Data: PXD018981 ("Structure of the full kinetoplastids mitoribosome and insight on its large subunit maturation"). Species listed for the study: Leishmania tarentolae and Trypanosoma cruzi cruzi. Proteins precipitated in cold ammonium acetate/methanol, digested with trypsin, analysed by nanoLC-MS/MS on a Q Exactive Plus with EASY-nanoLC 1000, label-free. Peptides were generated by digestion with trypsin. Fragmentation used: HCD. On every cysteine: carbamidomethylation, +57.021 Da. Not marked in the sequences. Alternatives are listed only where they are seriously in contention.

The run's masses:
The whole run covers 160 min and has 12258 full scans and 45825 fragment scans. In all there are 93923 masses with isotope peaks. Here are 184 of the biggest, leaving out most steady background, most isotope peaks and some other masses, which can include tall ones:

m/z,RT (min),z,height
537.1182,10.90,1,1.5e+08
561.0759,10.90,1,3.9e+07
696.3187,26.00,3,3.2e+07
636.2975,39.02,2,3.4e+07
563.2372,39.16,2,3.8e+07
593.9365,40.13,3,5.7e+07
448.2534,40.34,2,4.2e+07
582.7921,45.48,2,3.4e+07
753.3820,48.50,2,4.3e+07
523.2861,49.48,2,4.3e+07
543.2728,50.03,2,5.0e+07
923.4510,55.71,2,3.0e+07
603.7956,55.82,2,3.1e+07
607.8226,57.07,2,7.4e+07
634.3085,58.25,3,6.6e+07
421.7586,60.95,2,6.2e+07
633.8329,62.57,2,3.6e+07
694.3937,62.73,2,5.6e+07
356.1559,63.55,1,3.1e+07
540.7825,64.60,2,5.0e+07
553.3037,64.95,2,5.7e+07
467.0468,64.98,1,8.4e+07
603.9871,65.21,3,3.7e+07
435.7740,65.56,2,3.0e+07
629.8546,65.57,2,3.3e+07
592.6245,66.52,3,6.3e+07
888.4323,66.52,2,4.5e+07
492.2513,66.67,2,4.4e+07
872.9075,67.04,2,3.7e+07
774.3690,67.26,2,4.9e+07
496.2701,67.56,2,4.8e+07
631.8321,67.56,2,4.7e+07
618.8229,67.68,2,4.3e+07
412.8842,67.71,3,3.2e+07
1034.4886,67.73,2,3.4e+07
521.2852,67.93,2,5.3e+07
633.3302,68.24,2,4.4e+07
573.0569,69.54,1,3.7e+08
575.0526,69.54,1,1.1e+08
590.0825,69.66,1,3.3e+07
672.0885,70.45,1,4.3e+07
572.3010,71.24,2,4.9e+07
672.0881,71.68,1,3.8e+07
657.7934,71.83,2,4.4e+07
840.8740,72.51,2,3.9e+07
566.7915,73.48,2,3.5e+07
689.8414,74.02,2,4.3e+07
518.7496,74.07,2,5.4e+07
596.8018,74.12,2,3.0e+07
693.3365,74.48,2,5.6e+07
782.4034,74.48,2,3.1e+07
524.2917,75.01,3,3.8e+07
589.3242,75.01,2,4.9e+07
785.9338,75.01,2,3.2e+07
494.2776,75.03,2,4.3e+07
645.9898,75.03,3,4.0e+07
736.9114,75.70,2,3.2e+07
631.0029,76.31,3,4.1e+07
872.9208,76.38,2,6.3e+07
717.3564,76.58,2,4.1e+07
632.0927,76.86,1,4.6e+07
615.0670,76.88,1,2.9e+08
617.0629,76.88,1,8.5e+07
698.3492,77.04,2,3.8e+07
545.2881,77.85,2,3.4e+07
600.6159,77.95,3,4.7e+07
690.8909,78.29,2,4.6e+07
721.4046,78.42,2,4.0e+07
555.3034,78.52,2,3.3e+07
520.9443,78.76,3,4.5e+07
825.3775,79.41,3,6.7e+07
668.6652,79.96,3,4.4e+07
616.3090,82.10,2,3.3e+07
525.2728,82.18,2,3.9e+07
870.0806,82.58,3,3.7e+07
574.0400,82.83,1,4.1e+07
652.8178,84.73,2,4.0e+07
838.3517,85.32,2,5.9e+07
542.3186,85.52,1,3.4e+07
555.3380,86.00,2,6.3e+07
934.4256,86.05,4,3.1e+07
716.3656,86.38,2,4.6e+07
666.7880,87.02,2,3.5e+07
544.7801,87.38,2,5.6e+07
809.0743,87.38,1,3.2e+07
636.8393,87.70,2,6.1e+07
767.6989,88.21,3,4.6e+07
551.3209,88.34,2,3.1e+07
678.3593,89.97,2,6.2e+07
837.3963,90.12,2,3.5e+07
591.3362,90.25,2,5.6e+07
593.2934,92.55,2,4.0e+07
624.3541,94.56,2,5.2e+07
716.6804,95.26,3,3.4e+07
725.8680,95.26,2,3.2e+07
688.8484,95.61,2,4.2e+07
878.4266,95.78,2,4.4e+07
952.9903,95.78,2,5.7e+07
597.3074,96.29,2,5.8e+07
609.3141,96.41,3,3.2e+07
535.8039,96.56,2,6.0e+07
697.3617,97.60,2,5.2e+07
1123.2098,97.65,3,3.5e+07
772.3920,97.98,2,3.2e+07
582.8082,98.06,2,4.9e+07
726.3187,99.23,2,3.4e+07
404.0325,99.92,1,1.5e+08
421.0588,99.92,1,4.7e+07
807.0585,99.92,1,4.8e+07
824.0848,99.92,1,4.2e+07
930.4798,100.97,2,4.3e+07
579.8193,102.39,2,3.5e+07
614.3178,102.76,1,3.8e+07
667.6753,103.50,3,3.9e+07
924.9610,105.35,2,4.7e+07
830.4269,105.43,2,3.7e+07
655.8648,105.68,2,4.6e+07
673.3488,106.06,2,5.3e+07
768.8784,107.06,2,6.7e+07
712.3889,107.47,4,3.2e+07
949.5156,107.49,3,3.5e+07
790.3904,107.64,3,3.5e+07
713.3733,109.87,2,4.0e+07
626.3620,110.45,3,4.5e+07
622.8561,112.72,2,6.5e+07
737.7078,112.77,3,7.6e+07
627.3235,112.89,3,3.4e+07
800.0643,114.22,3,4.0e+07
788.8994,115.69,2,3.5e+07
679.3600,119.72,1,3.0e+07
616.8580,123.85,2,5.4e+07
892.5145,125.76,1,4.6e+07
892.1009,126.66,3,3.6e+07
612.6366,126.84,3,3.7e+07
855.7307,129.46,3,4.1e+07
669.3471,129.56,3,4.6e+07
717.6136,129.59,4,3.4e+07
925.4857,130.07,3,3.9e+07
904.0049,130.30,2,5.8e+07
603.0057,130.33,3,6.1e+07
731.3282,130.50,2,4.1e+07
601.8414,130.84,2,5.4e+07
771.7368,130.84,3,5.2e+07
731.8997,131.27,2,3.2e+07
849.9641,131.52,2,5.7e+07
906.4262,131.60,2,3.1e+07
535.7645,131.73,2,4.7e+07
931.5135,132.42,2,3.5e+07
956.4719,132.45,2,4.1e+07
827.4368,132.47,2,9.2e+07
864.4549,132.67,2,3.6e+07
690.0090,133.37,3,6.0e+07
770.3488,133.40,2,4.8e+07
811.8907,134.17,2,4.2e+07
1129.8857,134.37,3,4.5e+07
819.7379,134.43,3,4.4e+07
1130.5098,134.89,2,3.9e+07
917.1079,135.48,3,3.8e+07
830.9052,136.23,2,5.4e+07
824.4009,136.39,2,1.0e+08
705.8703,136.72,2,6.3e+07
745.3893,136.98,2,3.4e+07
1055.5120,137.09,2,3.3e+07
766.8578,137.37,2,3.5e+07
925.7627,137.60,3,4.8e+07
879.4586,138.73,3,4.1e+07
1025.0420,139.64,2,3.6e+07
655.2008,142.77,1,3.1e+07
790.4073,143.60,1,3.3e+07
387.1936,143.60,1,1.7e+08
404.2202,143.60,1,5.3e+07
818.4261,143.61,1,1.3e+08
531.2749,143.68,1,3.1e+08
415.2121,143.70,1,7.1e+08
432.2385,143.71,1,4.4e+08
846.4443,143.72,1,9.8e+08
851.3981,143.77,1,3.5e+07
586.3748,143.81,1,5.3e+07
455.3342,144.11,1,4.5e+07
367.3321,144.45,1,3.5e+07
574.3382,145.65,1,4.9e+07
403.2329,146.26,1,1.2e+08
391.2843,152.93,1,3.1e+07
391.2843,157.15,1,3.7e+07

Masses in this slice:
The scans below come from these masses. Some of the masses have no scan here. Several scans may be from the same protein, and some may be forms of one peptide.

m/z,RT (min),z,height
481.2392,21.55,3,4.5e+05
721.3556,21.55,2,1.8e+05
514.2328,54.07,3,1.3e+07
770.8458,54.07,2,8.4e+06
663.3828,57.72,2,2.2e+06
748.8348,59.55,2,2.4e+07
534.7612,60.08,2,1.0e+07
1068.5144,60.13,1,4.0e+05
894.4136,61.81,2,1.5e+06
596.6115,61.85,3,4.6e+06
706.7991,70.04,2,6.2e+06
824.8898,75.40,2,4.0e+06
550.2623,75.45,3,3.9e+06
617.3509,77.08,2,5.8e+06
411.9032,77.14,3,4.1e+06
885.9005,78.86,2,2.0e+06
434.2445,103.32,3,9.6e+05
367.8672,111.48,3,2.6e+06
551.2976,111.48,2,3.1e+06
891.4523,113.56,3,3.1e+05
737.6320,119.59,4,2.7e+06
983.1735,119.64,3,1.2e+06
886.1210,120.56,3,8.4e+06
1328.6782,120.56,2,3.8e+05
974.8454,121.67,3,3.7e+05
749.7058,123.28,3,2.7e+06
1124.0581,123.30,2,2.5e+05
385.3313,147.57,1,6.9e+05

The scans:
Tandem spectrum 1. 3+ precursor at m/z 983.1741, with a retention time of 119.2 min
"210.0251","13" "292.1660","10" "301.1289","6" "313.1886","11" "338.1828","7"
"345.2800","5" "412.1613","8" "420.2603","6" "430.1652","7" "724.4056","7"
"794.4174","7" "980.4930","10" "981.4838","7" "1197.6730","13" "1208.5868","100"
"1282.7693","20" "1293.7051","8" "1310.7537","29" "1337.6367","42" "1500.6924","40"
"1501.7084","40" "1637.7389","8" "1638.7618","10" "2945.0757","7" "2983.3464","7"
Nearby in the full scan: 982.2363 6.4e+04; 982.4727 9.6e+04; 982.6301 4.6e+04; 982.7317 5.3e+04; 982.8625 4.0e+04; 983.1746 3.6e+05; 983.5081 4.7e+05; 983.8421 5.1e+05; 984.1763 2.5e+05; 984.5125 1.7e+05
Putative peptide: YKGVPRPAITNLHYEPMWNQTLYR
Assignment confidence: probable
Other contenders: none close
Source protein: Uncharacterized protein (LtaPh_1612200, A0A640KCQ4)
Annotated peaks: 338.1828 y2, 794.4174 y6, 980.4930 y7, 1208.5868 y9, 1337.6367 y10, 1500.6924 y11, 1637.7389 y12, 292.1660 b2, 1197.6730 b11, 1310.7537 b12, 724.4056 b13++, 1282.7693 a12, 301.1289 int(HY), 1501.7084 y11 isotope

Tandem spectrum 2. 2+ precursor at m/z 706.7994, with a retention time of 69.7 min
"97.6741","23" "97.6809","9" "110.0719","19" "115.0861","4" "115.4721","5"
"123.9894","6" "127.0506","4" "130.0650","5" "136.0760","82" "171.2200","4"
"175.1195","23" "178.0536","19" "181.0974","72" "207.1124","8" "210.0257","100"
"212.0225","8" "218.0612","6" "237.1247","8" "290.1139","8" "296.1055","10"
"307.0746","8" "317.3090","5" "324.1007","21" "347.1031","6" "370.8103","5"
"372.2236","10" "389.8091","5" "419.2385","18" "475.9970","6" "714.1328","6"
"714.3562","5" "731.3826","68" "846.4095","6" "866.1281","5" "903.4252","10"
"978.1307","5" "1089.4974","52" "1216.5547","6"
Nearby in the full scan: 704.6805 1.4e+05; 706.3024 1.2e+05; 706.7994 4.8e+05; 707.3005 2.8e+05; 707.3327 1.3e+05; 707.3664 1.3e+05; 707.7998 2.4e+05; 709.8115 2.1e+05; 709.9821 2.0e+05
Putative peptide: YCGEGDPNTPFR
Assignment confidence: confident
Other contenders: none close
Source protein: Uncharacterized protein (LtaPh_1612200, A0A640KCQ4)
Annotated peaks: 175.1195 y1, 419.2385 y3, 731.3826 y6, 846.4095 y7, 903.4252 y8, 1089.4974 y10, 324.1007 b2, 714.3562 y6-NH3, 296.1055 a2, 218.0612 int(CG), 347.1031 int(CGE), 136.0760 Y immonium

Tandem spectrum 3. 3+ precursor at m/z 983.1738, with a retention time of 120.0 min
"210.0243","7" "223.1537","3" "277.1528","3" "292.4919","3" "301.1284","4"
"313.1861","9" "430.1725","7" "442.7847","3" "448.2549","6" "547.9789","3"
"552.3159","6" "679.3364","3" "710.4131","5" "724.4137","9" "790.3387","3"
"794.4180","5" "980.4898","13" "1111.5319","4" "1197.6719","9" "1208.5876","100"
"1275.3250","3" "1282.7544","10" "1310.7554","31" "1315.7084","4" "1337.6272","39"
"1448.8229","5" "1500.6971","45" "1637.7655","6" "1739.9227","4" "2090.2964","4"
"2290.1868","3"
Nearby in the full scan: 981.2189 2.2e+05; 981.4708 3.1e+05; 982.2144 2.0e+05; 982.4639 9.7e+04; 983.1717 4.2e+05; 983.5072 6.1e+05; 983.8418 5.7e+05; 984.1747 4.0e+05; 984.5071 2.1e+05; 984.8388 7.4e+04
Same precursor as scan 1. Shared peaks include scan 1's b12, b13++, y6, y7, y9, y10, y11 and y12.
Putative peptide: YKGVPRPAITNLHYEPMWNQTLYR
Assignment confidence: probable
Other contenders: none close
Source protein: Uncharacterized protein (LtaPh_1612200, A0A640KCQ4)
Annotated peaks: 552.3159 y4, 794.4180 y6, 980.4898 y7, 1111.5319 y8, 1208.5876 y9, 1337.6272 y10, 1500.6971 y11, 1637.7655 y12, 448.2549 b4, 1197.6719 b11, 1310.7554 b12, 724.4137 b13++, 1739.9227 b15, 1282.7544 a12, 277.1528 int(LY), 301.1284 int(HY), 430.1725 int(HYE)

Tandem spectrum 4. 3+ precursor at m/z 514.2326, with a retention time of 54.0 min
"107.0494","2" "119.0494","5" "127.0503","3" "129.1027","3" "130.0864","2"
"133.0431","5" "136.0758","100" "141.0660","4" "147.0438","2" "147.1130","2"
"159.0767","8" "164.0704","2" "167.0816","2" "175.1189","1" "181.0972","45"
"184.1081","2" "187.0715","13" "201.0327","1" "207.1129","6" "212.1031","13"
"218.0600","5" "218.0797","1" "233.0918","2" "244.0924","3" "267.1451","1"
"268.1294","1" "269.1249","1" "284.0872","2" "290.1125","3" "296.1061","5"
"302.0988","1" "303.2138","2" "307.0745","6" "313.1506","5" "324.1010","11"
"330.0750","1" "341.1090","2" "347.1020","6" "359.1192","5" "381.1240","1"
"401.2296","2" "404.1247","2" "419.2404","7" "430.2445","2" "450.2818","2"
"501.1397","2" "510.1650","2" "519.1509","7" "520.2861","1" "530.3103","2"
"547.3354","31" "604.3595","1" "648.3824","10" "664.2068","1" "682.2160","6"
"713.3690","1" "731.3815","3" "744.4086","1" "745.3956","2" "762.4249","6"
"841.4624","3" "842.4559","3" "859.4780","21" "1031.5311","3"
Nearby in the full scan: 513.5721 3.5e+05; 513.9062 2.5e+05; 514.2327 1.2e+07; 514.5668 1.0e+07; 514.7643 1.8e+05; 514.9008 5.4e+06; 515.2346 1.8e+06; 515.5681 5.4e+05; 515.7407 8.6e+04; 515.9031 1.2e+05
Relative to scan 2, the neutral mass is about 128.09 Da heavier. Shared peaks include scan 2's b2. Shifted by that mass: scan 2's y1 to 303.2138 (y2 here), y3 to 547.3354 (y4 here), y6 to 859.4780 (y7 here), y8 to 1031.5311 (y9 here).
Putative peptide: YCGEGDPNTPFRK
Assignment confidence: confident
Other contenders: none close
Source protein: Uncharacterized protein (LtaPh_1612200, A0A640KCQ4)
Annotated peaks: 147.1130 y1, 303.2138 y2, 450.2818 y3, 547.3354 y4, 648.3824 y5, 762.4249 y6, 859.4780 y7, 430.2445 y7++, 1031.5311 y9, 324.1010 b2, 381.1240 b3, 510.1650 b4, 682.2160 b6, 129.1027 y1-H2O, 130.0864 y1-NH3, 530.3103 y4-NH3, 744.4086 y6-H2O, 745.3956 y6-NH3, 841.4624 y7-H2O, 842.4559 y7-NH3, 664.2068 b6-H2O, 296.1061 a2, 159.0767 int(GE-CO), 184.1081 int(PN-CO), 187.0715 int(GE), 212.1031 int(PN), 218.0600 int(CG), 244.0924 int(GEG), 284.0872 int(EGD-H2O), 302.0988 int(EGD), 313.1506 int(PNT), 347.1020 int(CGE), 359.1192 int(GEGD), 401.2296 int(PFR), 404.1247 int(CGEG), 713.3690 int(PNTPFR), 133.0431 C(cam) immonium, 136.0758 Y immonium

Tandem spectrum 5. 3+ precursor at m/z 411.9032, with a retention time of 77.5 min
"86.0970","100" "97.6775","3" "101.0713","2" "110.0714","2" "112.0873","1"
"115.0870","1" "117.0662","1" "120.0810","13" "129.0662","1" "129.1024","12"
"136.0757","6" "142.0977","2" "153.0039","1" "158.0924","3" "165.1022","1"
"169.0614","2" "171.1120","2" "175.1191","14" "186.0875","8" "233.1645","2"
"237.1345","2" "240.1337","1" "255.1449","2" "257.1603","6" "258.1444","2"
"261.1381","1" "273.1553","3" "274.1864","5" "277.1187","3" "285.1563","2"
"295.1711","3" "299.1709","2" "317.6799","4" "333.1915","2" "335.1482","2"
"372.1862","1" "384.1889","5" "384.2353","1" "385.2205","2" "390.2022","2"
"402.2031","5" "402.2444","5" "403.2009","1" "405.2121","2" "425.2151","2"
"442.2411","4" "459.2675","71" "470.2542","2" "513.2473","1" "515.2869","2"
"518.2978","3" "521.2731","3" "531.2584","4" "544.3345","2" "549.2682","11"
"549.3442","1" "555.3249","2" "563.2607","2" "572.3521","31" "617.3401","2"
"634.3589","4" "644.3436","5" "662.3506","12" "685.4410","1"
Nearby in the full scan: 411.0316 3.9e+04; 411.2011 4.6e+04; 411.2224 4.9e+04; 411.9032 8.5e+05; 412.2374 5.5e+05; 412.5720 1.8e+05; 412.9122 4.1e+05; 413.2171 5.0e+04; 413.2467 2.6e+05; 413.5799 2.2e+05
Putative peptide: GSKEFLLGQVR
Assignment confidence: confident
Other contenders: none close
Source protein: Uncharacterized protein (LtaPh_1612200, A0A640KCQ4)
Annotated peaks: 175.1191 y1, 274.1864 y2, 402.2444 y3, 459.2675 y4, 572.3521 y5, 685.4410 y6, 273.1553 b3, 402.2031 b4, 549.2682 b5, 662.3506 b6, 158.0924 y1-NH3, 257.1603 y2-NH3, 384.2353 y3-H2O, 385.2205 y3-NH3, 442.2411 y4-NH3, 555.3249 y5-NH3, 255.1449 b3-H2O, 384.1889 b4-H2O, 531.2584 b5-H2O, 644.3436 b6-H2O, 117.0662 a2, 521.2731 a5, 634.3589 a6, 171.1120 int(LG), 186.0875 int(GQ), 240.1337 int(KE-H2O), 258.1444 int(KE), 277.1187 int(EF), 285.1563 int(GQV), 299.1709 int(LGQ), 390.2022 int(EFL), 405.2121 int(KEF), 518.2978 int(KEFL), 86.0970 L/I immonium, 101.0713 Q immonium, 112.0873 R-NH3 immonium, 120.0810 F immonium

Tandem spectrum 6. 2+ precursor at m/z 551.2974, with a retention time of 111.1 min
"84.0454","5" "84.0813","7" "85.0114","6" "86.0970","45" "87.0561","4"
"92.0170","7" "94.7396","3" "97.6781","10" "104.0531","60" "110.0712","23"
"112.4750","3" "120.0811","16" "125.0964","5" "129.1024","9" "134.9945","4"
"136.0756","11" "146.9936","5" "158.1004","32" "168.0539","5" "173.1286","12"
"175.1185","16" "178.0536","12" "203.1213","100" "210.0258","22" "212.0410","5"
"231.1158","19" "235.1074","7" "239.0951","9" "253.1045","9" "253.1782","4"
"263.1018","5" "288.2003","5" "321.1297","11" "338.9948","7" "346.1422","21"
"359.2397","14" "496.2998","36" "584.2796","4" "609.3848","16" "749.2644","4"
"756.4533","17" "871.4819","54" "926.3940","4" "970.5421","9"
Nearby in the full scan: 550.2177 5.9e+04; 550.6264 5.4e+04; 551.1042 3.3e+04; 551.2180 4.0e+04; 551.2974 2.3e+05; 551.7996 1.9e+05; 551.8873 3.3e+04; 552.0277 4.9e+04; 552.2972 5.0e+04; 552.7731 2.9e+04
Putative peptide: MVDFLHALR
Assignment confidence: confident
Other contenders: none close
Source protein: Uncharacterized protein (LtaPh_1612200, A0A640KCQ4)
Annotated peaks: 175.1185 y1, 288.2003 y2, 359.2397 y3, 496.2998 y4, 609.3848 y5, 756.4533 y6, 871.4819 y7, 970.5421 y8, 231.1158 b2, 346.1422 b3, 203.1213 a2, 235.1074 int(DF-CO), 263.1018 int(DF), 86.0970 L/I immonium, 104.0531 M immonium, 110.0712 H immonium, 120.0811 F immonium

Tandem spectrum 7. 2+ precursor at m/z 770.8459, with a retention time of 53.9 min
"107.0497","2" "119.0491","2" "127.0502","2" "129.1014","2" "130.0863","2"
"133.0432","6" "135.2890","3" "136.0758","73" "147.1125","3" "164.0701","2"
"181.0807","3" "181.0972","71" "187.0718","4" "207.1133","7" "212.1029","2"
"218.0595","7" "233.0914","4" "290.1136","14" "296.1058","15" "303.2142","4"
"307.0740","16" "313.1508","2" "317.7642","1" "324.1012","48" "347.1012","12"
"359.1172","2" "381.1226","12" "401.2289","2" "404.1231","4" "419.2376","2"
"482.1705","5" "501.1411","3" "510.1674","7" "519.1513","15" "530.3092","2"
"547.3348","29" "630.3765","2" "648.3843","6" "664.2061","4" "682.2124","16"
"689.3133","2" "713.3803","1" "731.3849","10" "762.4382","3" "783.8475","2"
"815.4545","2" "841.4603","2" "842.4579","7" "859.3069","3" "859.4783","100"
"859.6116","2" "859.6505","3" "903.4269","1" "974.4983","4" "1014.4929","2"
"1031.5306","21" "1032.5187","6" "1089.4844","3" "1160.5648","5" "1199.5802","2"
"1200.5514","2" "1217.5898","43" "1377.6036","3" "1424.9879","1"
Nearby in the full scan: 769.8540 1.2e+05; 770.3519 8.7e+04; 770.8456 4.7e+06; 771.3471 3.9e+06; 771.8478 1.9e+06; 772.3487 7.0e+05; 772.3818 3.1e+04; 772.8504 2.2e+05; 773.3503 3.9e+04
The same neutral mass as scan 4, in a different charge state and at about the same time. Shared peaks include scan 4's b4, b6, y1, y2, y4, y5, y7 and y9.
Putative peptide: YCGEGDPNTPFRK
Assignment confidence: confident
Other contenders: none close
Source protein: Uncharacterized protein (LtaPh_1612200, A0A640KCQ4)
Annotated peaks: 147.1125 y1, 303.2142 y2, 547.3348 y4, 648.3843 y5, 859.4783 y7, 974.4983 y8, 1031.5306 y9, 1160.5648 y10, 1217.5898 y11, 689.3133 y12++, 324.1012 b2, 381.1226 b3, 510.1674 b4, 682.2124 b6, 129.1014 y1-H2O, 130.0863 y1-NH3, 530.3092 y4-NH3, 630.3765 y5-H2O, 841.4603 y7-H2O, 842.4579 y7-NH3, 1014.4929 y9-NH3, 1199.5802 y11-H2O, 664.2061 b6-H2O, 296.1058 a2, 482.1705 a4, 187.0718 int(GE), 212.1029 int(PN), 218.0595 int(CG), 313.1508 int(PNT), 347.1012 int(CGE), 359.1172 int(GEGD), 401.2289 int(PFR), 404.1231 int(CGEG), 133.0432 C(cam) immonium, 136.0758 Y immonium

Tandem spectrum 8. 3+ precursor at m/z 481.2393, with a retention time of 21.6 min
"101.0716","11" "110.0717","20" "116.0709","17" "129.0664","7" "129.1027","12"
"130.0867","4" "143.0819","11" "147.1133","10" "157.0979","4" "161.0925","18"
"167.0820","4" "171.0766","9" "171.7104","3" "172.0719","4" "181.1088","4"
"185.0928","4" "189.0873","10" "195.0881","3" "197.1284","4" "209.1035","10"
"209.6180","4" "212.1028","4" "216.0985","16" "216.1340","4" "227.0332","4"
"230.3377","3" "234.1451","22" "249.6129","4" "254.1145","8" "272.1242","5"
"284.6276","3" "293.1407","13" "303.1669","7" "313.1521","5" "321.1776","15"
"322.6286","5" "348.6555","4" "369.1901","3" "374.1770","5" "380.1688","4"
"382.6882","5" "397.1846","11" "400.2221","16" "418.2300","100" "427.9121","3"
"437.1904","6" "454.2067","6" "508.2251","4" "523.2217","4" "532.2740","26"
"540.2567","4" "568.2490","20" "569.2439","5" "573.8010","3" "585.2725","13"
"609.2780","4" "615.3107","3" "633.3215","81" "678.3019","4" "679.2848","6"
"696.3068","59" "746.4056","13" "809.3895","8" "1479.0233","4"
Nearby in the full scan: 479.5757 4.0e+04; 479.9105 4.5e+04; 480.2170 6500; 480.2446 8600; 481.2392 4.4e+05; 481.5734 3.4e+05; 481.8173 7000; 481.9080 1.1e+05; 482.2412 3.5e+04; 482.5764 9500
Putative peptide: STAHGNQLTNPSSK
Assignment confidence: confident
Other contenders: none close
Source protein: Uncharacterized protein (LtaPh_1612200, A0A640KCQ4)
Annotated peaks: 147.1133 y1, 234.1451 y2, 321.1776 y3, 161.0925 y3++, 418.2300 y4, 209.6180 y4++, 532.2740 y5, 633.3215 y6, 746.4056 y7, 189.0873 b2, 397.1846 b4, 454.2067 b5, 568.2490 b6, 284.6276 b6++, 696.3068 b7, 348.6555 b7++, 809.3895 b8, 129.1027 y1-H2O, 130.0867 y1-NH3, 216.1340 y2-H2O, 303.1669 y3-H2O, 400.2221 y4-H2O, 615.3107 y6-H2O, 171.0766 b2-H2O, 678.3019 b7-H2O, 679.2848 b7-NH3, 369.1901 a4, 540.2567 a6, 157.0979 int(PS-CO), 167.0820 int(PS-H2O), 172.0719 int(GN), 181.1088 int(AH-CO), 185.0928 int(PS), 195.0881 int(HG), 209.1035 int(AH), 212.1028 int(NP), 216.0985 int(TN), 254.1145 int(PSS-H2O), 272.1242 int(PSS), 313.1521 int(TNP), 380.1688 int(AHGN), 437.1904 int(HGNQ), 101.0716 Q immonium, 110.0717 H immonium

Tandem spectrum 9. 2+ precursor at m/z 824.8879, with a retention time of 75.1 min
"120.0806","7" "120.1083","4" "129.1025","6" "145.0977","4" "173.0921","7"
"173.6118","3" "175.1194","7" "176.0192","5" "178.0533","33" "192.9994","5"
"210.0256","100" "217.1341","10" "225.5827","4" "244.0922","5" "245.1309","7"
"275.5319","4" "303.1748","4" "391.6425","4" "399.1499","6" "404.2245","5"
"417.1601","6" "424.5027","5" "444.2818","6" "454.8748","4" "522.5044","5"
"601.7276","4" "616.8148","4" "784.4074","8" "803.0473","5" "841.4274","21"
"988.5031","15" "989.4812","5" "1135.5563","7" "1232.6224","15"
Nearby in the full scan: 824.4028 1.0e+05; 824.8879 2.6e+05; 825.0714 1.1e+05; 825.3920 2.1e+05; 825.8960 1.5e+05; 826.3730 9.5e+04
Putative peptide: ATEDPFFGTAAHTQR
Assignment confidence: confident
Other contenders: none close
Source protein: Uncharacterized protein (LtaPh_1612200, A0A640KCQ4)
Annotated peaks: 175.1194 y1, 303.1748 y2, 404.2245 y3, 784.4074 y7, 841.4274 y8, 988.5031 y9, 1135.5563 y10, 1232.6224 y11, 616.8148 y11++, 173.0921 b2, 417.1601 b4, 399.1499 b4-H2O, 145.0977 a2, 120.0806 F immonium

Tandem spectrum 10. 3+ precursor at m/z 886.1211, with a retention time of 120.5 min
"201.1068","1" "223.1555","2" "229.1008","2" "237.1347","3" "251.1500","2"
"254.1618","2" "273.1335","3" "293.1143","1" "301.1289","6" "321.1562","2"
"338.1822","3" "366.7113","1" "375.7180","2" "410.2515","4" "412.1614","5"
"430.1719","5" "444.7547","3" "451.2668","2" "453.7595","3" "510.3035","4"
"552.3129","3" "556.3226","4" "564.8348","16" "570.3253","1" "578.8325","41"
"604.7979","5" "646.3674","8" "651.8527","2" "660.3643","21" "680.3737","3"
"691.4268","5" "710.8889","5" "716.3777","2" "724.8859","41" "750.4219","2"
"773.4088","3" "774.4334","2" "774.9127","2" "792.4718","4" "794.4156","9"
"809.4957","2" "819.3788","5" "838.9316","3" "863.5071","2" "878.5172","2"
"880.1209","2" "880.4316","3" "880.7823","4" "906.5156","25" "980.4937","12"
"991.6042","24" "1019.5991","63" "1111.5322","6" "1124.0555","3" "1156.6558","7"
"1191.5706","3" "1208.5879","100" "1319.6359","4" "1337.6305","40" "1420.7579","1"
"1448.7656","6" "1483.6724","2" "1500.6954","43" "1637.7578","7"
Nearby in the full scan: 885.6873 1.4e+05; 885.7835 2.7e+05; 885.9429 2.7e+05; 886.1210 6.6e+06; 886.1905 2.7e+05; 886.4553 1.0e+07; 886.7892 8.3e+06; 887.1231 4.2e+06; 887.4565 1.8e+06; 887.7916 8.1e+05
Against scan 3, the neutral mass is about 291.16 Da lighter. Recurring here: that scan's y4, y6, y7, y8, y9, y10, y11 and y12. Moved by the same mass, divided by the ion's charge: that scan's b11 to 906.5156 (b9 here), b12 to 1019.5991 (b10 here), b13++ to 578.8325 (b11++ here), b15 to 1448.7656 (b13 here).
Putative peptide: GVPRPAITNLHYEPMWNQTLYR
Assignment confidence: confident
Other contenders: none close
Source protein: Uncharacterized protein (LtaPh_1612200, A0A640KCQ4)
Annotated peaks: 338.1822 y2, 451.2668 y3, 552.3129 y4, 680.3737 y5, 794.4156 y6, 980.4937 y7, 1111.5322 y8, 1208.5879 y9, 604.7979 y9++, 1337.6305 y10, 1500.6954 y11, 1637.7578 y12, 819.3788 y12++, 1124.0555 y18++, 410.2515 b4, 691.4268 b7, 792.4718 b8, 906.5156 b9, 453.7595 b9++, 1019.5991 b10, 510.3035 b10++, 1156.6558 b11, 578.8325 b11++, 660.3643 b12++, 1448.7656 b13, 724.8859 b13++, 773.4088 b14++, 838.9316 b15++, 321.1562 y2-NH3, 1191.5706 y9-NH3, 1483.6724 y11-NH3, 444.7547 b9-H2O++, 570.3253 b11-NH3++, 651.8527 b12-NH3++, 716.3777 b13-NH3++, 878.5172 a9, 991.6042 a10, 880.1209 precursor-H2O+++, 201.1068 int(PM-CO), 223.1555 int(LH-CO), 229.1008 int(PM), 251.1500 int(LH), 254.1618 int(PR), 273.1335 int(HY-CO), 293.1143 int(YE), 301.1289 int(HY), 412.1614 int(HYE-H2O), 430.1719 int(HYE)

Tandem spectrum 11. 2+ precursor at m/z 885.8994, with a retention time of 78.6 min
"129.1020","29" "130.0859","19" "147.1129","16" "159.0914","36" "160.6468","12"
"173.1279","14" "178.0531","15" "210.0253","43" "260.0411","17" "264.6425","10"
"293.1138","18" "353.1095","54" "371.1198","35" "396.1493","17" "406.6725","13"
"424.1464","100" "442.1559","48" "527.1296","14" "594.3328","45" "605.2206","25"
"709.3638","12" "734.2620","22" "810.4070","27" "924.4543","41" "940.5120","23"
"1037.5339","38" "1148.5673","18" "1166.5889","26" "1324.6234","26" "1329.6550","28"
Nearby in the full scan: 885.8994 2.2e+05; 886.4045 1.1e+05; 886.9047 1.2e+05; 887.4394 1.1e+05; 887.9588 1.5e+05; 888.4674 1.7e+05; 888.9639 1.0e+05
Putative peptide: [Gln->pyro-Glu]-QGDSAYELNTDQRYK
Assignment confidence: confident
Other contenders: none close
Source protein: Uncharacterized protein (LtaPh_1612200, A0A640KCQ4)
Annotated peaks: 147.1129 y1, 594.3328 y4, 709.3638 y5, 810.4070 y6, 924.4543 y7, 1037.5339 y8, 1166.5889 y9, 1329.6550 y10, 371.1198 b4, 442.1559 b5, 605.2206 b6, 734.2620 b7, 129.1020 y1-H2O, 130.0859 y1-NH3, 1148.5673 y9-H2O, 353.1095 b4-H2O, 424.1464 b5-H2O, 293.1138 int(YE)

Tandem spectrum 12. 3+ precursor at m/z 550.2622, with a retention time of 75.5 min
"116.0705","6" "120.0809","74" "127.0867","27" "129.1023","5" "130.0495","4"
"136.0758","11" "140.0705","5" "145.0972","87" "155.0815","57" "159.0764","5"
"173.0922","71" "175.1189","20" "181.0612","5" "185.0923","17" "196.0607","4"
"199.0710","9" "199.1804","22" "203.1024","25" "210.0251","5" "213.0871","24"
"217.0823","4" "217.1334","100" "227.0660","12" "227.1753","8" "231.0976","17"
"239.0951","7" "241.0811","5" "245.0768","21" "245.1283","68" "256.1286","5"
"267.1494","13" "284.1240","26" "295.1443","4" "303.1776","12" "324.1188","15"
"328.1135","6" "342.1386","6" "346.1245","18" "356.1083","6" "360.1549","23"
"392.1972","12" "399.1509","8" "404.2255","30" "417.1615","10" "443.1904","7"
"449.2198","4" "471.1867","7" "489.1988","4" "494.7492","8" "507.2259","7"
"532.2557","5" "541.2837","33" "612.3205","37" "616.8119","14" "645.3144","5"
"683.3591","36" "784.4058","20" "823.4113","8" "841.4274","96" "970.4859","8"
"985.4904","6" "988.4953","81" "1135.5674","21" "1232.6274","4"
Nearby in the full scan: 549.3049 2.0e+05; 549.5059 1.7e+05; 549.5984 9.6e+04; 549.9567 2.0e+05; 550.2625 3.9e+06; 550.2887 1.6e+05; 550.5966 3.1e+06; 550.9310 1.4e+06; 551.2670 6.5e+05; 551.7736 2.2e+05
The same neutral mass as scan 9, in a different charge state and at about the same time. The peaks in common include scan 9's y2, y3, y7, y8, y9, y10, y11 and y11++.
Putative peptide: ATEDPFFGTAAHTQR
Assignment confidence: confident
Other contenders: none close
Source protein: Uncharacterized protein (LtaPh_1612200, A0A640KCQ4)
Annotated peaks: 175.1189 y1, 303.1776 y2, 404.2255 y3, 541.2837 y4, 612.3205 y5, 683.3591 y6, 784.4058 y7, 841.4274 y8, 988.4953 y9, 494.7492 y9++, 1135.5674 y10, 1232.6274 y11, 616.8119 y11++, 173.0922 b2, 417.1615 b4, 823.4113 y8-H2O, 970.4859 y9-H2O, 155.0815 b2-H2O, 284.1240 b3-H2O, 399.1509 b4-H2O, 145.0972 a2, 159.0764 int(GT), 185.0923 int(DP-CO), 203.1024 int(TE-CO), 213.0871 int(DP), 217.0823 int(ED-CO), 217.1334 int(PF-CO), 227.0660 int(ED-H2O), 231.0976 int(TE), 245.0768 int(ED), 245.1283 int(PF), 267.1494 int(FF-CO), 295.1443 int(FF), 328.1135 int(TED-H2O), 346.1245 int(TED), 360.1549 int(DPF), 392.1972 int(PFF), 449.2198 int(PFFG), 489.1988 int(EDPF), 507.2259 int(DPFF), 120.0809 F immonium

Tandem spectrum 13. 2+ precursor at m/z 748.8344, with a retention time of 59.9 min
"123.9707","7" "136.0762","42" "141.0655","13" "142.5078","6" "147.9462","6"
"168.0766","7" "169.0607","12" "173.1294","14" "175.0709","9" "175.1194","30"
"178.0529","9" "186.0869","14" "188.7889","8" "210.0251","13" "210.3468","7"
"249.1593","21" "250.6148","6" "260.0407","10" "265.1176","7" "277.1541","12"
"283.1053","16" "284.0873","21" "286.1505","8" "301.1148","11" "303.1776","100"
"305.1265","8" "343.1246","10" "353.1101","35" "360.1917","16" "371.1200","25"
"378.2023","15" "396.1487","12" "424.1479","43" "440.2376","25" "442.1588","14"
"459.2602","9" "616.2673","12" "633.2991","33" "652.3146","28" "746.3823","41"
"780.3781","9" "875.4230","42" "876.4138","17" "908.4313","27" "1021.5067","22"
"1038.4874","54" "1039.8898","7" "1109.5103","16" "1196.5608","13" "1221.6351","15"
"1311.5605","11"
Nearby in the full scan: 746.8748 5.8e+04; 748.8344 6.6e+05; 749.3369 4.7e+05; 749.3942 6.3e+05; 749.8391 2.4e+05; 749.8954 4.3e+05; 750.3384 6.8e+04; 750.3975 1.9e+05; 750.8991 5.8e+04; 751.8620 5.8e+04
Putative peptide: QGDSAYELNTDQR
Assignment confidence: confident
Other contenders: none close
Source protein: Uncharacterized protein (LtaPh_1612200, A0A640KCQ4)
Annotated peaks: 175.1194 y1, 303.1776 y2, 633.2991 y5, 746.3823 y6, 875.4230 y7, 1038.4874 y8, 1109.5103 y9, 1196.5608 y10, 186.0869 b2, 301.1148 b3, 286.1505 y2-NH3, 616.2673 y5-NH3, 168.0766 b2-H2O, 169.0607 b2-NH3, 283.1053 b3-H2O, 284.0873 b3-NH3, 371.1200 b4-NH3, 442.1588 b5-NH3, 136.0762 Y immonium
Probable co-eluting peptide: IYTVIQQPDHQR/2 at m/z 749.39, with 277.1541 b2, 378.2023 b3, 440.2376 y3, 652.3146 y5, 780.3781 y6, 908.4313 y7, 1221.6351 y10

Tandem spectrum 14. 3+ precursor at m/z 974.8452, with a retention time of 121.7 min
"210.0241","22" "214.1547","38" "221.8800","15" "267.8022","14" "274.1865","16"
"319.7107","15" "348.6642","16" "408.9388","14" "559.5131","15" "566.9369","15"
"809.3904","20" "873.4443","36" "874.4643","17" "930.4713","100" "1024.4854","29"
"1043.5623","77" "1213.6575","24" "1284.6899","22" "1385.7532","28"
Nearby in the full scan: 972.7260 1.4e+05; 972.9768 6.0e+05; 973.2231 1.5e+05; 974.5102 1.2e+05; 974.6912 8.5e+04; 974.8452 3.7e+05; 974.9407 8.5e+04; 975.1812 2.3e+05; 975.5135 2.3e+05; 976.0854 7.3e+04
Putative peptide: STAHGNQLTNPSSKLTAAVLGPELMEVR picked at isotope +1
Assignment confidence: probable
Other contenders: none close
Source protein: Uncharacterized protein (LtaPh_1612200, A0A640KCQ4)
Annotated peaks: 274.1865 y2, 873.4443 y7, 930.4713 y8, 1043.5623 y9, 1213.6575 y11, 1284.6899 y12, 1385.7532 y13, 809.3904 b8, 1024.4854 b10

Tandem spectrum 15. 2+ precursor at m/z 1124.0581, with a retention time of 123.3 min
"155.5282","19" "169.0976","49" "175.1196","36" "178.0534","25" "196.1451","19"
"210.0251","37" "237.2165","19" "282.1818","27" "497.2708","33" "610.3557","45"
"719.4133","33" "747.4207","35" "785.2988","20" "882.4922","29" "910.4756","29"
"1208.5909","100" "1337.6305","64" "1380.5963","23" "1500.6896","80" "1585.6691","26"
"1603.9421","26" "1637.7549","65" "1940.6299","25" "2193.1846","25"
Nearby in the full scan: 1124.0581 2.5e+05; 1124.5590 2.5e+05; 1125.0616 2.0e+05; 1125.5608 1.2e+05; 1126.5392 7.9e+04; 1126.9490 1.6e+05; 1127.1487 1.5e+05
Compared with scan 10, this peptide measures about 409.24 Da lighter. Recurring here: scan 10's y9, y10, y11 and y12. Moved by the same mass: that scan's b7 to 282.1818 (b3 here), b9 to 497.2708 (b5 here), b10 to 610.3557 (b6 here), b11 to 747.4207 (b7 here).
Putative peptide: PAITNLHYEPMWNQTLYR
Assignment confidence: probable
Other contenders: none close
Source protein: Uncharacterized protein (LtaPh_1612200, A0A640KCQ4)
Annotated peaks: 175.1196 y1, 1208.5909 y9, 1337.6305 y10, 1500.6896 y11, 1637.7549 y12, 169.0976 b2, 282.1818 b3, 497.2708 b5, 610.3557 b6, 747.4207 b7, 910.4756 b8

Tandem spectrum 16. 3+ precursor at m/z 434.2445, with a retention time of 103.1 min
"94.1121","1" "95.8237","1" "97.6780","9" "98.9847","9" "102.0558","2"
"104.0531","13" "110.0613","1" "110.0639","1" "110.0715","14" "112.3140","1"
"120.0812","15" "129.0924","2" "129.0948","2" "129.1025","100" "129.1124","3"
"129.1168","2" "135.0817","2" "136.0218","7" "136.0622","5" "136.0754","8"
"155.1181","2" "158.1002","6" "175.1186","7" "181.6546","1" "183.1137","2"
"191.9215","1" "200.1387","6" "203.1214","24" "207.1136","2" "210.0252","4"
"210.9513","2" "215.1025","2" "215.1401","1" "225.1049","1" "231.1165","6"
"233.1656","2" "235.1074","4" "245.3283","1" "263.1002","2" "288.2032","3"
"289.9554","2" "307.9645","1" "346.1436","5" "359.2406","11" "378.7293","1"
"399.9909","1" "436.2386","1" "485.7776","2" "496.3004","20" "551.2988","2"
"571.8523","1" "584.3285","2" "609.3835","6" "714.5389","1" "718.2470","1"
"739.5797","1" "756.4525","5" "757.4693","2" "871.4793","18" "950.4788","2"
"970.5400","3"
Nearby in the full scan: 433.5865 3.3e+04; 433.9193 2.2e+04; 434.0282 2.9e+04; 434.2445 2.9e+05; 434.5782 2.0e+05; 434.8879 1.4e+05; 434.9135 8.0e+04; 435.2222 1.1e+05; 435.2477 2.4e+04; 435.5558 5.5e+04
Compared with scan 6, the neutral mass is about 199.13 Da heavier. Shared peaks include that scan's y1, y2, y3, y4, y5, y6, y7 and y8.
Putative peptide: AKMVDFLHALR
Assignment confidence: confident
Other contenders: none close
Source protein: Uncharacterized protein (LtaPh_1612200, A0A640KCQ4)
Annotated peaks: 175.1186 y1, 288.2032 y2, 359.2406 y3, 496.3004 y4, 609.3835 y5, 756.4525 y6, 378.7293 y6++, 871.4793 y7, 436.2386 y7++, 970.5400 y8, 485.7776 y8++, 551.2988 y9++, 200.1387 b2, 183.1137 b2-NH3, 207.1136 b4-NH3++, 346.1436 int(MVD), 104.0531 M immonium, 110.0715 H immonium, 120.0812 F immonium, 129.1124 R immonium

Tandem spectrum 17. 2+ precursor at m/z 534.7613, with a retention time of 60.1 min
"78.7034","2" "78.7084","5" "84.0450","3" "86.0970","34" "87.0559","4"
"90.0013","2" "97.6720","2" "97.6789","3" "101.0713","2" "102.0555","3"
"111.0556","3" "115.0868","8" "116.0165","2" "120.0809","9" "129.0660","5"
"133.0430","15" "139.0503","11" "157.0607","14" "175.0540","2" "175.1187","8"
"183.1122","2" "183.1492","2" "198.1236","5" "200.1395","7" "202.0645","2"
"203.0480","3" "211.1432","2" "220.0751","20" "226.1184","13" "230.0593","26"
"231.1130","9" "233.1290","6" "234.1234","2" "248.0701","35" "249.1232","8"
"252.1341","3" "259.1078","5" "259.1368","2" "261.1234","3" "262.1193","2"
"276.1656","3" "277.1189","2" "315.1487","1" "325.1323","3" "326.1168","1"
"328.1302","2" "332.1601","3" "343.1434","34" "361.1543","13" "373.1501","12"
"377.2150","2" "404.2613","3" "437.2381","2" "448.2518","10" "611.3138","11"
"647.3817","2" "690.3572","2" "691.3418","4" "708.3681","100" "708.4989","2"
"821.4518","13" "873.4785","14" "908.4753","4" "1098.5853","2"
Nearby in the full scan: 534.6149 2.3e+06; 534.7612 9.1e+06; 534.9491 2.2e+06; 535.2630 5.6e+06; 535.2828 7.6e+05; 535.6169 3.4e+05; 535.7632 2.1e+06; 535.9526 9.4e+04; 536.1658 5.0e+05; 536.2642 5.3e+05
Putative peptide: CSLPYATTR
Assignment confidence: confident
Other contenders: none close
Source protein: Uncharacterized protein (LtaPh_1612200, A0A640KCQ4)
Annotated peaks: 175.1187 y1, 276.1656 y2, 377.2150 y3, 448.2518 y4, 611.3138 y5, 708.3681 y6, 821.4518 y7, 908.4753 y8, 248.0701 b2, 361.1543 b3, 259.1368 y2-NH3, 690.3572 y6-H2O, 691.3418 y6-NH3, 230.0593 b2-H2O, 343.1434 b3-H2O, 133.0430 a1, 220.0751 a2, 183.1492 int(LP-CO), 211.1432 int(LP), 233.1290 int(PY-CO), 261.1234 int(PY), 332.1601 int(PYA), 86.0970 L/I immonium

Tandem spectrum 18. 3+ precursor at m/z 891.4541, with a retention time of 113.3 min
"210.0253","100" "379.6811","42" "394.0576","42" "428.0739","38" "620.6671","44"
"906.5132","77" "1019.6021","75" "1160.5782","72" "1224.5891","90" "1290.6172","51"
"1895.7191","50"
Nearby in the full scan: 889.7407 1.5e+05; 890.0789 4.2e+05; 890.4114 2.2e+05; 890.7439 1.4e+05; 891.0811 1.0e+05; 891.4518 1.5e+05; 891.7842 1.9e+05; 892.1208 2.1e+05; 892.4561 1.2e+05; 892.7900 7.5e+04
Relative to scan 10, the neutral mass is about 16.00 Da heavier. Shared peaks include that scan's b9 and b10. Shifted by that mass: that scan's y9 to 1224.5891.
Putative peptide: GVPRPAITNLHYEPM[Oxidation]WNQTLYR
Assignment confidence: possible
Other contenders: none close
Source protein: Uncharacterized protein (LtaPh_1612200, A0A640KCQ4), if the peptide is right
Annotated peaks: 1224.5891 y9, 906.5132 b9, 1019.6021 b10, 1160.5782 y9-CH4SO

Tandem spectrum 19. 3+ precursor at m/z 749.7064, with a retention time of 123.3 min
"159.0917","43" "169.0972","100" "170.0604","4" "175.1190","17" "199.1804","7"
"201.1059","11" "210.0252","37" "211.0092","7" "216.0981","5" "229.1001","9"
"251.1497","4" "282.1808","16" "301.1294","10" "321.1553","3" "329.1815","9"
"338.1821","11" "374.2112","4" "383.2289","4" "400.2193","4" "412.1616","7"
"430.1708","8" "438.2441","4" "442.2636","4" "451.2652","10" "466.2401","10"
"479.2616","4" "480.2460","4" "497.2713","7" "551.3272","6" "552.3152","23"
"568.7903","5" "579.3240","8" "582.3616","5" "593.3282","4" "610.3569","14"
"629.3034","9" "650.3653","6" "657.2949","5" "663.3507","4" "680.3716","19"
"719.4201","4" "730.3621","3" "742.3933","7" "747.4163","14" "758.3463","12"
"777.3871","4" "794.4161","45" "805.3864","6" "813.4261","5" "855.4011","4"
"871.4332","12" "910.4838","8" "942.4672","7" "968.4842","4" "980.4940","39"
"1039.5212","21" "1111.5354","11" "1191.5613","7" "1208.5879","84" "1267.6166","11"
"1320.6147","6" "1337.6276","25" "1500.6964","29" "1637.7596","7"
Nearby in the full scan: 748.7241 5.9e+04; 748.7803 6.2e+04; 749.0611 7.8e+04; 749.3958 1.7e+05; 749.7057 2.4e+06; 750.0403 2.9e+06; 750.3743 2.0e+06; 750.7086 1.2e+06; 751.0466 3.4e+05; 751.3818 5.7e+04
The same neutral mass as scan 15, in a different charge state and at about the same time. Shared peaks include that scan's b6, b7, b8, y1, y9, y10, y11 and y12.
Putative peptide: PAITNLHYEPMWNQTLYR
Assignment confidence: confident
Other contenders: none close
Source protein: Uncharacterized protein (LtaPh_1612200, A0A640KCQ4)
Annotated peaks: 175.1190 y1, 338.1821 y2, 451.2652 y3, 552.3152 y4, 680.3716 y5, 794.4161 y6, 980.4940 y7, 1111.5354 y8, 1208.5879 y9, 1337.6276 y10, 1500.6964 y11, 1637.7596 y12, 169.0972 b2, 282.1808 b3, 383.2289 b4, 497.2713 b5, 610.3569 b6, 747.4163 b7, 374.2112 b7++, 910.4838 b8, 1039.5212 b9, 568.7903 b10++, 1267.6166 b11, 321.1553 y2-NH3, 663.3507 y5-NH3, 777.3871 y6-NH3, 1191.5613 y9-NH3, 1320.6147 y10-NH3, 479.2616 b5-H2O, 480.2460 b5-NH3, 593.3282 b6-NH3, 582.3616 a6, 719.4201 a7, 201.1059 int(PM-CO), 216.0981 int(TN), 229.1001 int(PM), 251.1497 int(LH), 301.1294 int(HY), 329.1815 int(ITN), 400.2193 int(AITN), 412.1616 int(HYE-H2O), 430.1708 int(HYE), 442.2636 int(ITNL), 466.2401 int(TNLH), 159.0917 W immonium

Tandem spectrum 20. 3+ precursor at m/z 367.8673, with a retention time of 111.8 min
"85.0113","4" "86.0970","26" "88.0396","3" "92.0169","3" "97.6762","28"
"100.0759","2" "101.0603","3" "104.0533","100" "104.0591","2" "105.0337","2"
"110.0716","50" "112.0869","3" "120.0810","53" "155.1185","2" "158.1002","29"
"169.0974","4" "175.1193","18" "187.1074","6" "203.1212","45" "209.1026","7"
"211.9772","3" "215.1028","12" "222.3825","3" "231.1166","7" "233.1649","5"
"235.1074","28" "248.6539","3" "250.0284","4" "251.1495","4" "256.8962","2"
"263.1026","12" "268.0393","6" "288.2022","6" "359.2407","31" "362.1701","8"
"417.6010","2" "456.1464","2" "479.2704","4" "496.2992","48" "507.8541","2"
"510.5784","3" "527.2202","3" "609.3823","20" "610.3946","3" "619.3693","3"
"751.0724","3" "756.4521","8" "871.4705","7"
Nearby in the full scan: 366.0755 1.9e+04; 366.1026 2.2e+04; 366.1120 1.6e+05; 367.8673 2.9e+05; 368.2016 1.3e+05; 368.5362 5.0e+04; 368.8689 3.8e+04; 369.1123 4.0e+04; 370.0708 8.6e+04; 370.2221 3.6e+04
The same neutral mass as scan 6, at another charge. The peaks in common include that scan's b2, y1, y2, y3, y4, y5 and y6.
Putative peptide: MVDFLHALR
Assignment confidence: confident
Other contenders: none close
Source protein: Uncharacterized protein (LtaPh_1612200, A0A640KCQ4)
Annotated peaks: 175.1193 y1, 288.2022 y2, 359.2407 y3, 496.2992 y4, 248.6539 y4++, 609.3823 y5, 756.4521 y6, 231.1166 b2, 479.2704 y4-NH3, 203.1212 a2, 187.1074 int(VD-CO), 209.1026 int(HA), 215.1028 int(VD), 235.1074 int(DF-CO), 251.1495 int(LH), 263.1026 int(DF), 362.1701 int(VDF), 86.0970 L/I immonium, 88.0396 D immonium, 104.0533 M immonium, 110.0716 H immonium, 112.0869 R-NH3 immonium, 120.0810 F immonium

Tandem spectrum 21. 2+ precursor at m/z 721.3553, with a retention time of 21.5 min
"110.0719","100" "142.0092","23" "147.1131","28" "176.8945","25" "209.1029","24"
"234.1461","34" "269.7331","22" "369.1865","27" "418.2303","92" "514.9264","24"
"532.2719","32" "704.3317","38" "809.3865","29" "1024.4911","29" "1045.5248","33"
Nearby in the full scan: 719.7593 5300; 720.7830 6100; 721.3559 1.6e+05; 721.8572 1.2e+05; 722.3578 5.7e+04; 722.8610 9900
The same neutral mass as scan 8, at another charge and at about the same time. Recurring here: scan 8's b8, y1, y2, y4 and y5.
Putative peptide: STAHGNQLTNPSSK
Assignment confidence: probable
Other contenders: none close
Source protein: Uncharacterized protein (LtaPh_1612200, A0A640KCQ4)
Annotated peaks: 147.1131 y1, 234.1461 y2, 418.2303 y4, 532.2719 y5, 1045.5248 y10, 809.3865 b8, 1024.4911 b10, 209.1029 int(AH), 110.0719 H immonium

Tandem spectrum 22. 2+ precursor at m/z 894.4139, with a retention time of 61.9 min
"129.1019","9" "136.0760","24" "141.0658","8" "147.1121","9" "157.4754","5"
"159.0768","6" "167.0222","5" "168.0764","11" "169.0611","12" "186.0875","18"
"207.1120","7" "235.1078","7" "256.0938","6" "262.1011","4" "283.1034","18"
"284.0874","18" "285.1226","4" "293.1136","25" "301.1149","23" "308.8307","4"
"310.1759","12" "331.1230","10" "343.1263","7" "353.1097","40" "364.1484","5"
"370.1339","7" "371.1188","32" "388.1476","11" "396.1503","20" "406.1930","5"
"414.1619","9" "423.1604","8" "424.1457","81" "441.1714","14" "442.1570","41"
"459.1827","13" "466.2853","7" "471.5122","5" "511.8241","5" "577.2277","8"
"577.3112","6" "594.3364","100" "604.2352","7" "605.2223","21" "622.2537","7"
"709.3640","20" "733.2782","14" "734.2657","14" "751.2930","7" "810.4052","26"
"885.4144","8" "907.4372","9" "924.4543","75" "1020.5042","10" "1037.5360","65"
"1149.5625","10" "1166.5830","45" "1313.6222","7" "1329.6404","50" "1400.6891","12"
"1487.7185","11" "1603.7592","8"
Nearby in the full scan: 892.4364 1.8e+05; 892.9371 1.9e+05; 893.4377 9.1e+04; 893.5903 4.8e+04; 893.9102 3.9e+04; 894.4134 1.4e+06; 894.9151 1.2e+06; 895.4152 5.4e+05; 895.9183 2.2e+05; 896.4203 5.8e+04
Compared with scan 11, this peptide measures about 17.03 Da heavier. Shared peaks include that scan's y1, y4, y5, y6, y7, y8, y9 and y10. Shifted by that mass: scan 11's b4 to 388.1476, b5 to 459.1827, b6 to 622.2537, b7 to 751.2930.
Putative peptide: QGDSAYELNTDQRYK
Assignment confidence: confident
Other contenders: none close
Source protein: Uncharacterized protein (LtaPh_1612200, A0A640KCQ4)
Annotated peaks: 147.1121 y1, 310.1759 y2, 466.2853 y3, 594.3364 y4, 709.3640 y5, 810.4052 y6, 924.4543 y7, 1037.5360 y8, 1166.5830 y9, 1329.6404 y10, 1400.6891 y11, 1487.7185 y12, 186.0875 b2, 301.1149 b3, 388.1476 b4, 459.1827 b5, 622.2537 b6, 751.2930 b7, 129.1019 y1-H2O, 577.3112 y4-NH3, 907.4372 y7-NH3, 1020.5042 y8-NH3, 1149.5625 y9-NH3, 168.0764 b2-H2O, 169.0611 b2-NH3, 283.1034 b3-H2O, 284.0874 b3-NH3, 370.1339 b4-H2O, 371.1188 b4-NH3, 441.1714 b5-H2O, 442.1570 b5-NH3, 604.2352 b6-H2O, 605.2223 b6-NH3, 733.2782 b7-H2O, 734.2657 b7-NH3, 885.4144 precursor-H2O++, 141.0658 int(SA-H2O), 159.0768 int(SA), 207.1120 int(AY-CO), 235.1078 int(AY), 293.1136 int(YE), 331.1230 int(NTD), 364.1484 int(AYE), 136.0760 Y immonium

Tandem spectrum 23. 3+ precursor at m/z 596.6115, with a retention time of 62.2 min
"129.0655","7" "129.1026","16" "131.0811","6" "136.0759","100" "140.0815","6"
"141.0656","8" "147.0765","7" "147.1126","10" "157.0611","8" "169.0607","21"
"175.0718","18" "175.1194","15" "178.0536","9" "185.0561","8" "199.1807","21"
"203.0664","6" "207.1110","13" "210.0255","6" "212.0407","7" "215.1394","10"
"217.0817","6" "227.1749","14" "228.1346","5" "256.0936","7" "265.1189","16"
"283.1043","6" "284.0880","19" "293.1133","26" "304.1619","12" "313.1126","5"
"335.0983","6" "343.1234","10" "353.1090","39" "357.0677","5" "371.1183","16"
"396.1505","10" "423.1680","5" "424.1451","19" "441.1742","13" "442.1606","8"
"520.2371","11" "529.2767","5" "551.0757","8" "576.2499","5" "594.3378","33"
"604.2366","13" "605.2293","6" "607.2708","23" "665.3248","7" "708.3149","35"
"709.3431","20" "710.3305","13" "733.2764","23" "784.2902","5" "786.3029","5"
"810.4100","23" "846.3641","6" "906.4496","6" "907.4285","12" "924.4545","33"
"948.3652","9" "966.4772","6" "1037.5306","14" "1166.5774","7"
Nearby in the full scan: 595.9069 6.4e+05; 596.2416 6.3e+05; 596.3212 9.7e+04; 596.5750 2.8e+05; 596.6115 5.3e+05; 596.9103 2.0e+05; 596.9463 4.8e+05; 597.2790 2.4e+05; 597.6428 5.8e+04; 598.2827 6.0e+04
Same neutral mass as scan 22, at another charge and at about the same time. Recurring here: scan 22's y1, y4, y6, y7, y8 and y9.
Putative peptide: QGDSAYELNTDQRYK
Assignment confidence: confident
Other contenders: none close
Source protein: Uncharacterized protein (LtaPh_1612200, A0A640KCQ4)
Annotated peaks: 147.1126 y1, 594.3378 y4, 810.4100 y6, 924.4545 y7, 1037.5306 y8, 1166.5774 y9, 665.3248 y10++, 129.1026 y1-H2O, 147.0765 y2-NH3++, 906.4496 y7-H2O, 907.4285 y7-NH3, 169.0607 b2-NH3, 283.1043 b3-H2O, 284.0880 b3-NH3, 371.1183 b4-NH3, 441.1742 b5-H2O, 442.1606 b5-NH3, 604.2366 b6-H2O, 733.2764 b7-H2O, 846.3641 b8-H2O, 185.0561 int(DS-H2O), 203.0664 int(DS), 217.0817 int(TD), 228.1346 int(LN), 265.1189 int(YE-CO), 293.1133 int(YE), 136.0759 Y immonium
Probable co-eluting peptide: SSPHMDEYMTSSEER/3 at m/z 595.91, with 175.0718 b2, 175.1194 y1, 304.1619 y2, 520.2371 y4, 607.2708 y5, 708.3149 y6, 784.2902 b7

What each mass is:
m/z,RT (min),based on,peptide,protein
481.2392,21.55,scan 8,STAHGNQLTNPSSK,Uncharacterized protein (A0A640KCQ4)
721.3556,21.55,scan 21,STAHGNQLTNPSSK,Uncharacterized protein (A0A640KCQ4)
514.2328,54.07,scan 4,YCGEGDPNTPFRK,Uncharacterized protein (A0A640KCQ4)
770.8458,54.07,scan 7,YCGEGDPNTPFRK,Uncharacterized protein (A0A640KCQ4)
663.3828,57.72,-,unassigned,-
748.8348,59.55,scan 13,QGDSAYELNTDQR,Uncharacterized protein (A0A640KCQ4)
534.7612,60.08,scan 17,CSLPYATTR,Uncharacterized protein (A0A640KCQ4)
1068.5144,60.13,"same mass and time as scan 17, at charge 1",CSLPYATTR,Uncharacterized protein (A0A640KCQ4)
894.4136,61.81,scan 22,QGDSAYELNTDQRYK,Uncharacterized protein (A0A640KCQ4)
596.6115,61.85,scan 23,QGDSAYELNTDQRYK,Uncharacterized protein (A0A640KCQ4)
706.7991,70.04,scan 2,YCGEGDPNTPFR,Uncharacterized protein (A0A640KCQ4)
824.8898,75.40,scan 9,ATEDPFFGTAAHTQR,Uncharacterized protein (A0A640KCQ4)
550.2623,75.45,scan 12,ATEDPFFGTAAHTQR,Uncharacterized protein (A0A640KCQ4)
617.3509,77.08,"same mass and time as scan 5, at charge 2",GSKEFLLGQVR,Uncharacterized protein (A0A640KCQ4)
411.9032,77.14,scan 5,GSKEFLLGQVR,Uncharacterized protein (A0A640KCQ4)
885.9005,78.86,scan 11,[Gln->pyro-Glu]-QGDSAYELNTDQRYK,Uncharacterized protein (A0A640KCQ4)
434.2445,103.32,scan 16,AKMVDFLHALR,Uncharacterized protein (A0A640KCQ4)
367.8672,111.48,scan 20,MVDFLHALR,Uncharacterized protein (A0A640KCQ4)
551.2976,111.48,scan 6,MVDFLHALR,Uncharacterized protein (A0A640KCQ4)
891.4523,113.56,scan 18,GVPRPAITNLHYEPM[Oxidation]WNQTLYR (uncertain),"Uncharacterized protein (A0A640KCQ4), if the peptide is right"
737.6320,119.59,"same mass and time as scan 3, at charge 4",YKGVPRPAITNLHYEPMWNQTLYR,Uncharacterized protein (A0A640KCQ4)
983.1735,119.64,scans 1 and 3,YKGVPRPAITNLHYEPMWNQTLYR,Uncharacterized protein (A0A640KCQ4)
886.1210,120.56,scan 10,GVPRPAITNLHYEPMWNQTLYR,Uncharacterized protein (A0A640KCQ4)
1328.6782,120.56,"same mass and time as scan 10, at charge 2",GVPRPAITNLHYEPMWNQTLYR,Uncharacterized protein (A0A640KCQ4)
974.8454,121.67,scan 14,STAHGNQLTNPSSKLTAAVLGPELMEVR picked at isotope +1,Uncharacterized protein (A0A640KCQ4)
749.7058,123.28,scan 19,PAITNLHYEPMWNQTLYR,Uncharacterized protein (A0A640KCQ4)
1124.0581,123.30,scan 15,PAITNLHYEPMWNQTLYR,Uncharacterized protein (A0A640KCQ4)
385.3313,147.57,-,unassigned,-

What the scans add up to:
- Scans 1, 2, 3, 4, 5, 6, 7, 8, 9, 10, 11, 12, 13, 14, 15, 16, 17, 19, 20, 21, 22 and 23: 14 peptides of Uncharacterized protein (LtaPh_1612200, A0A640KCQ4). These scans cover residues 153-217, 313-334, 364-378 and 394-415 of its 1813 residues. Scan 18 may belong here too.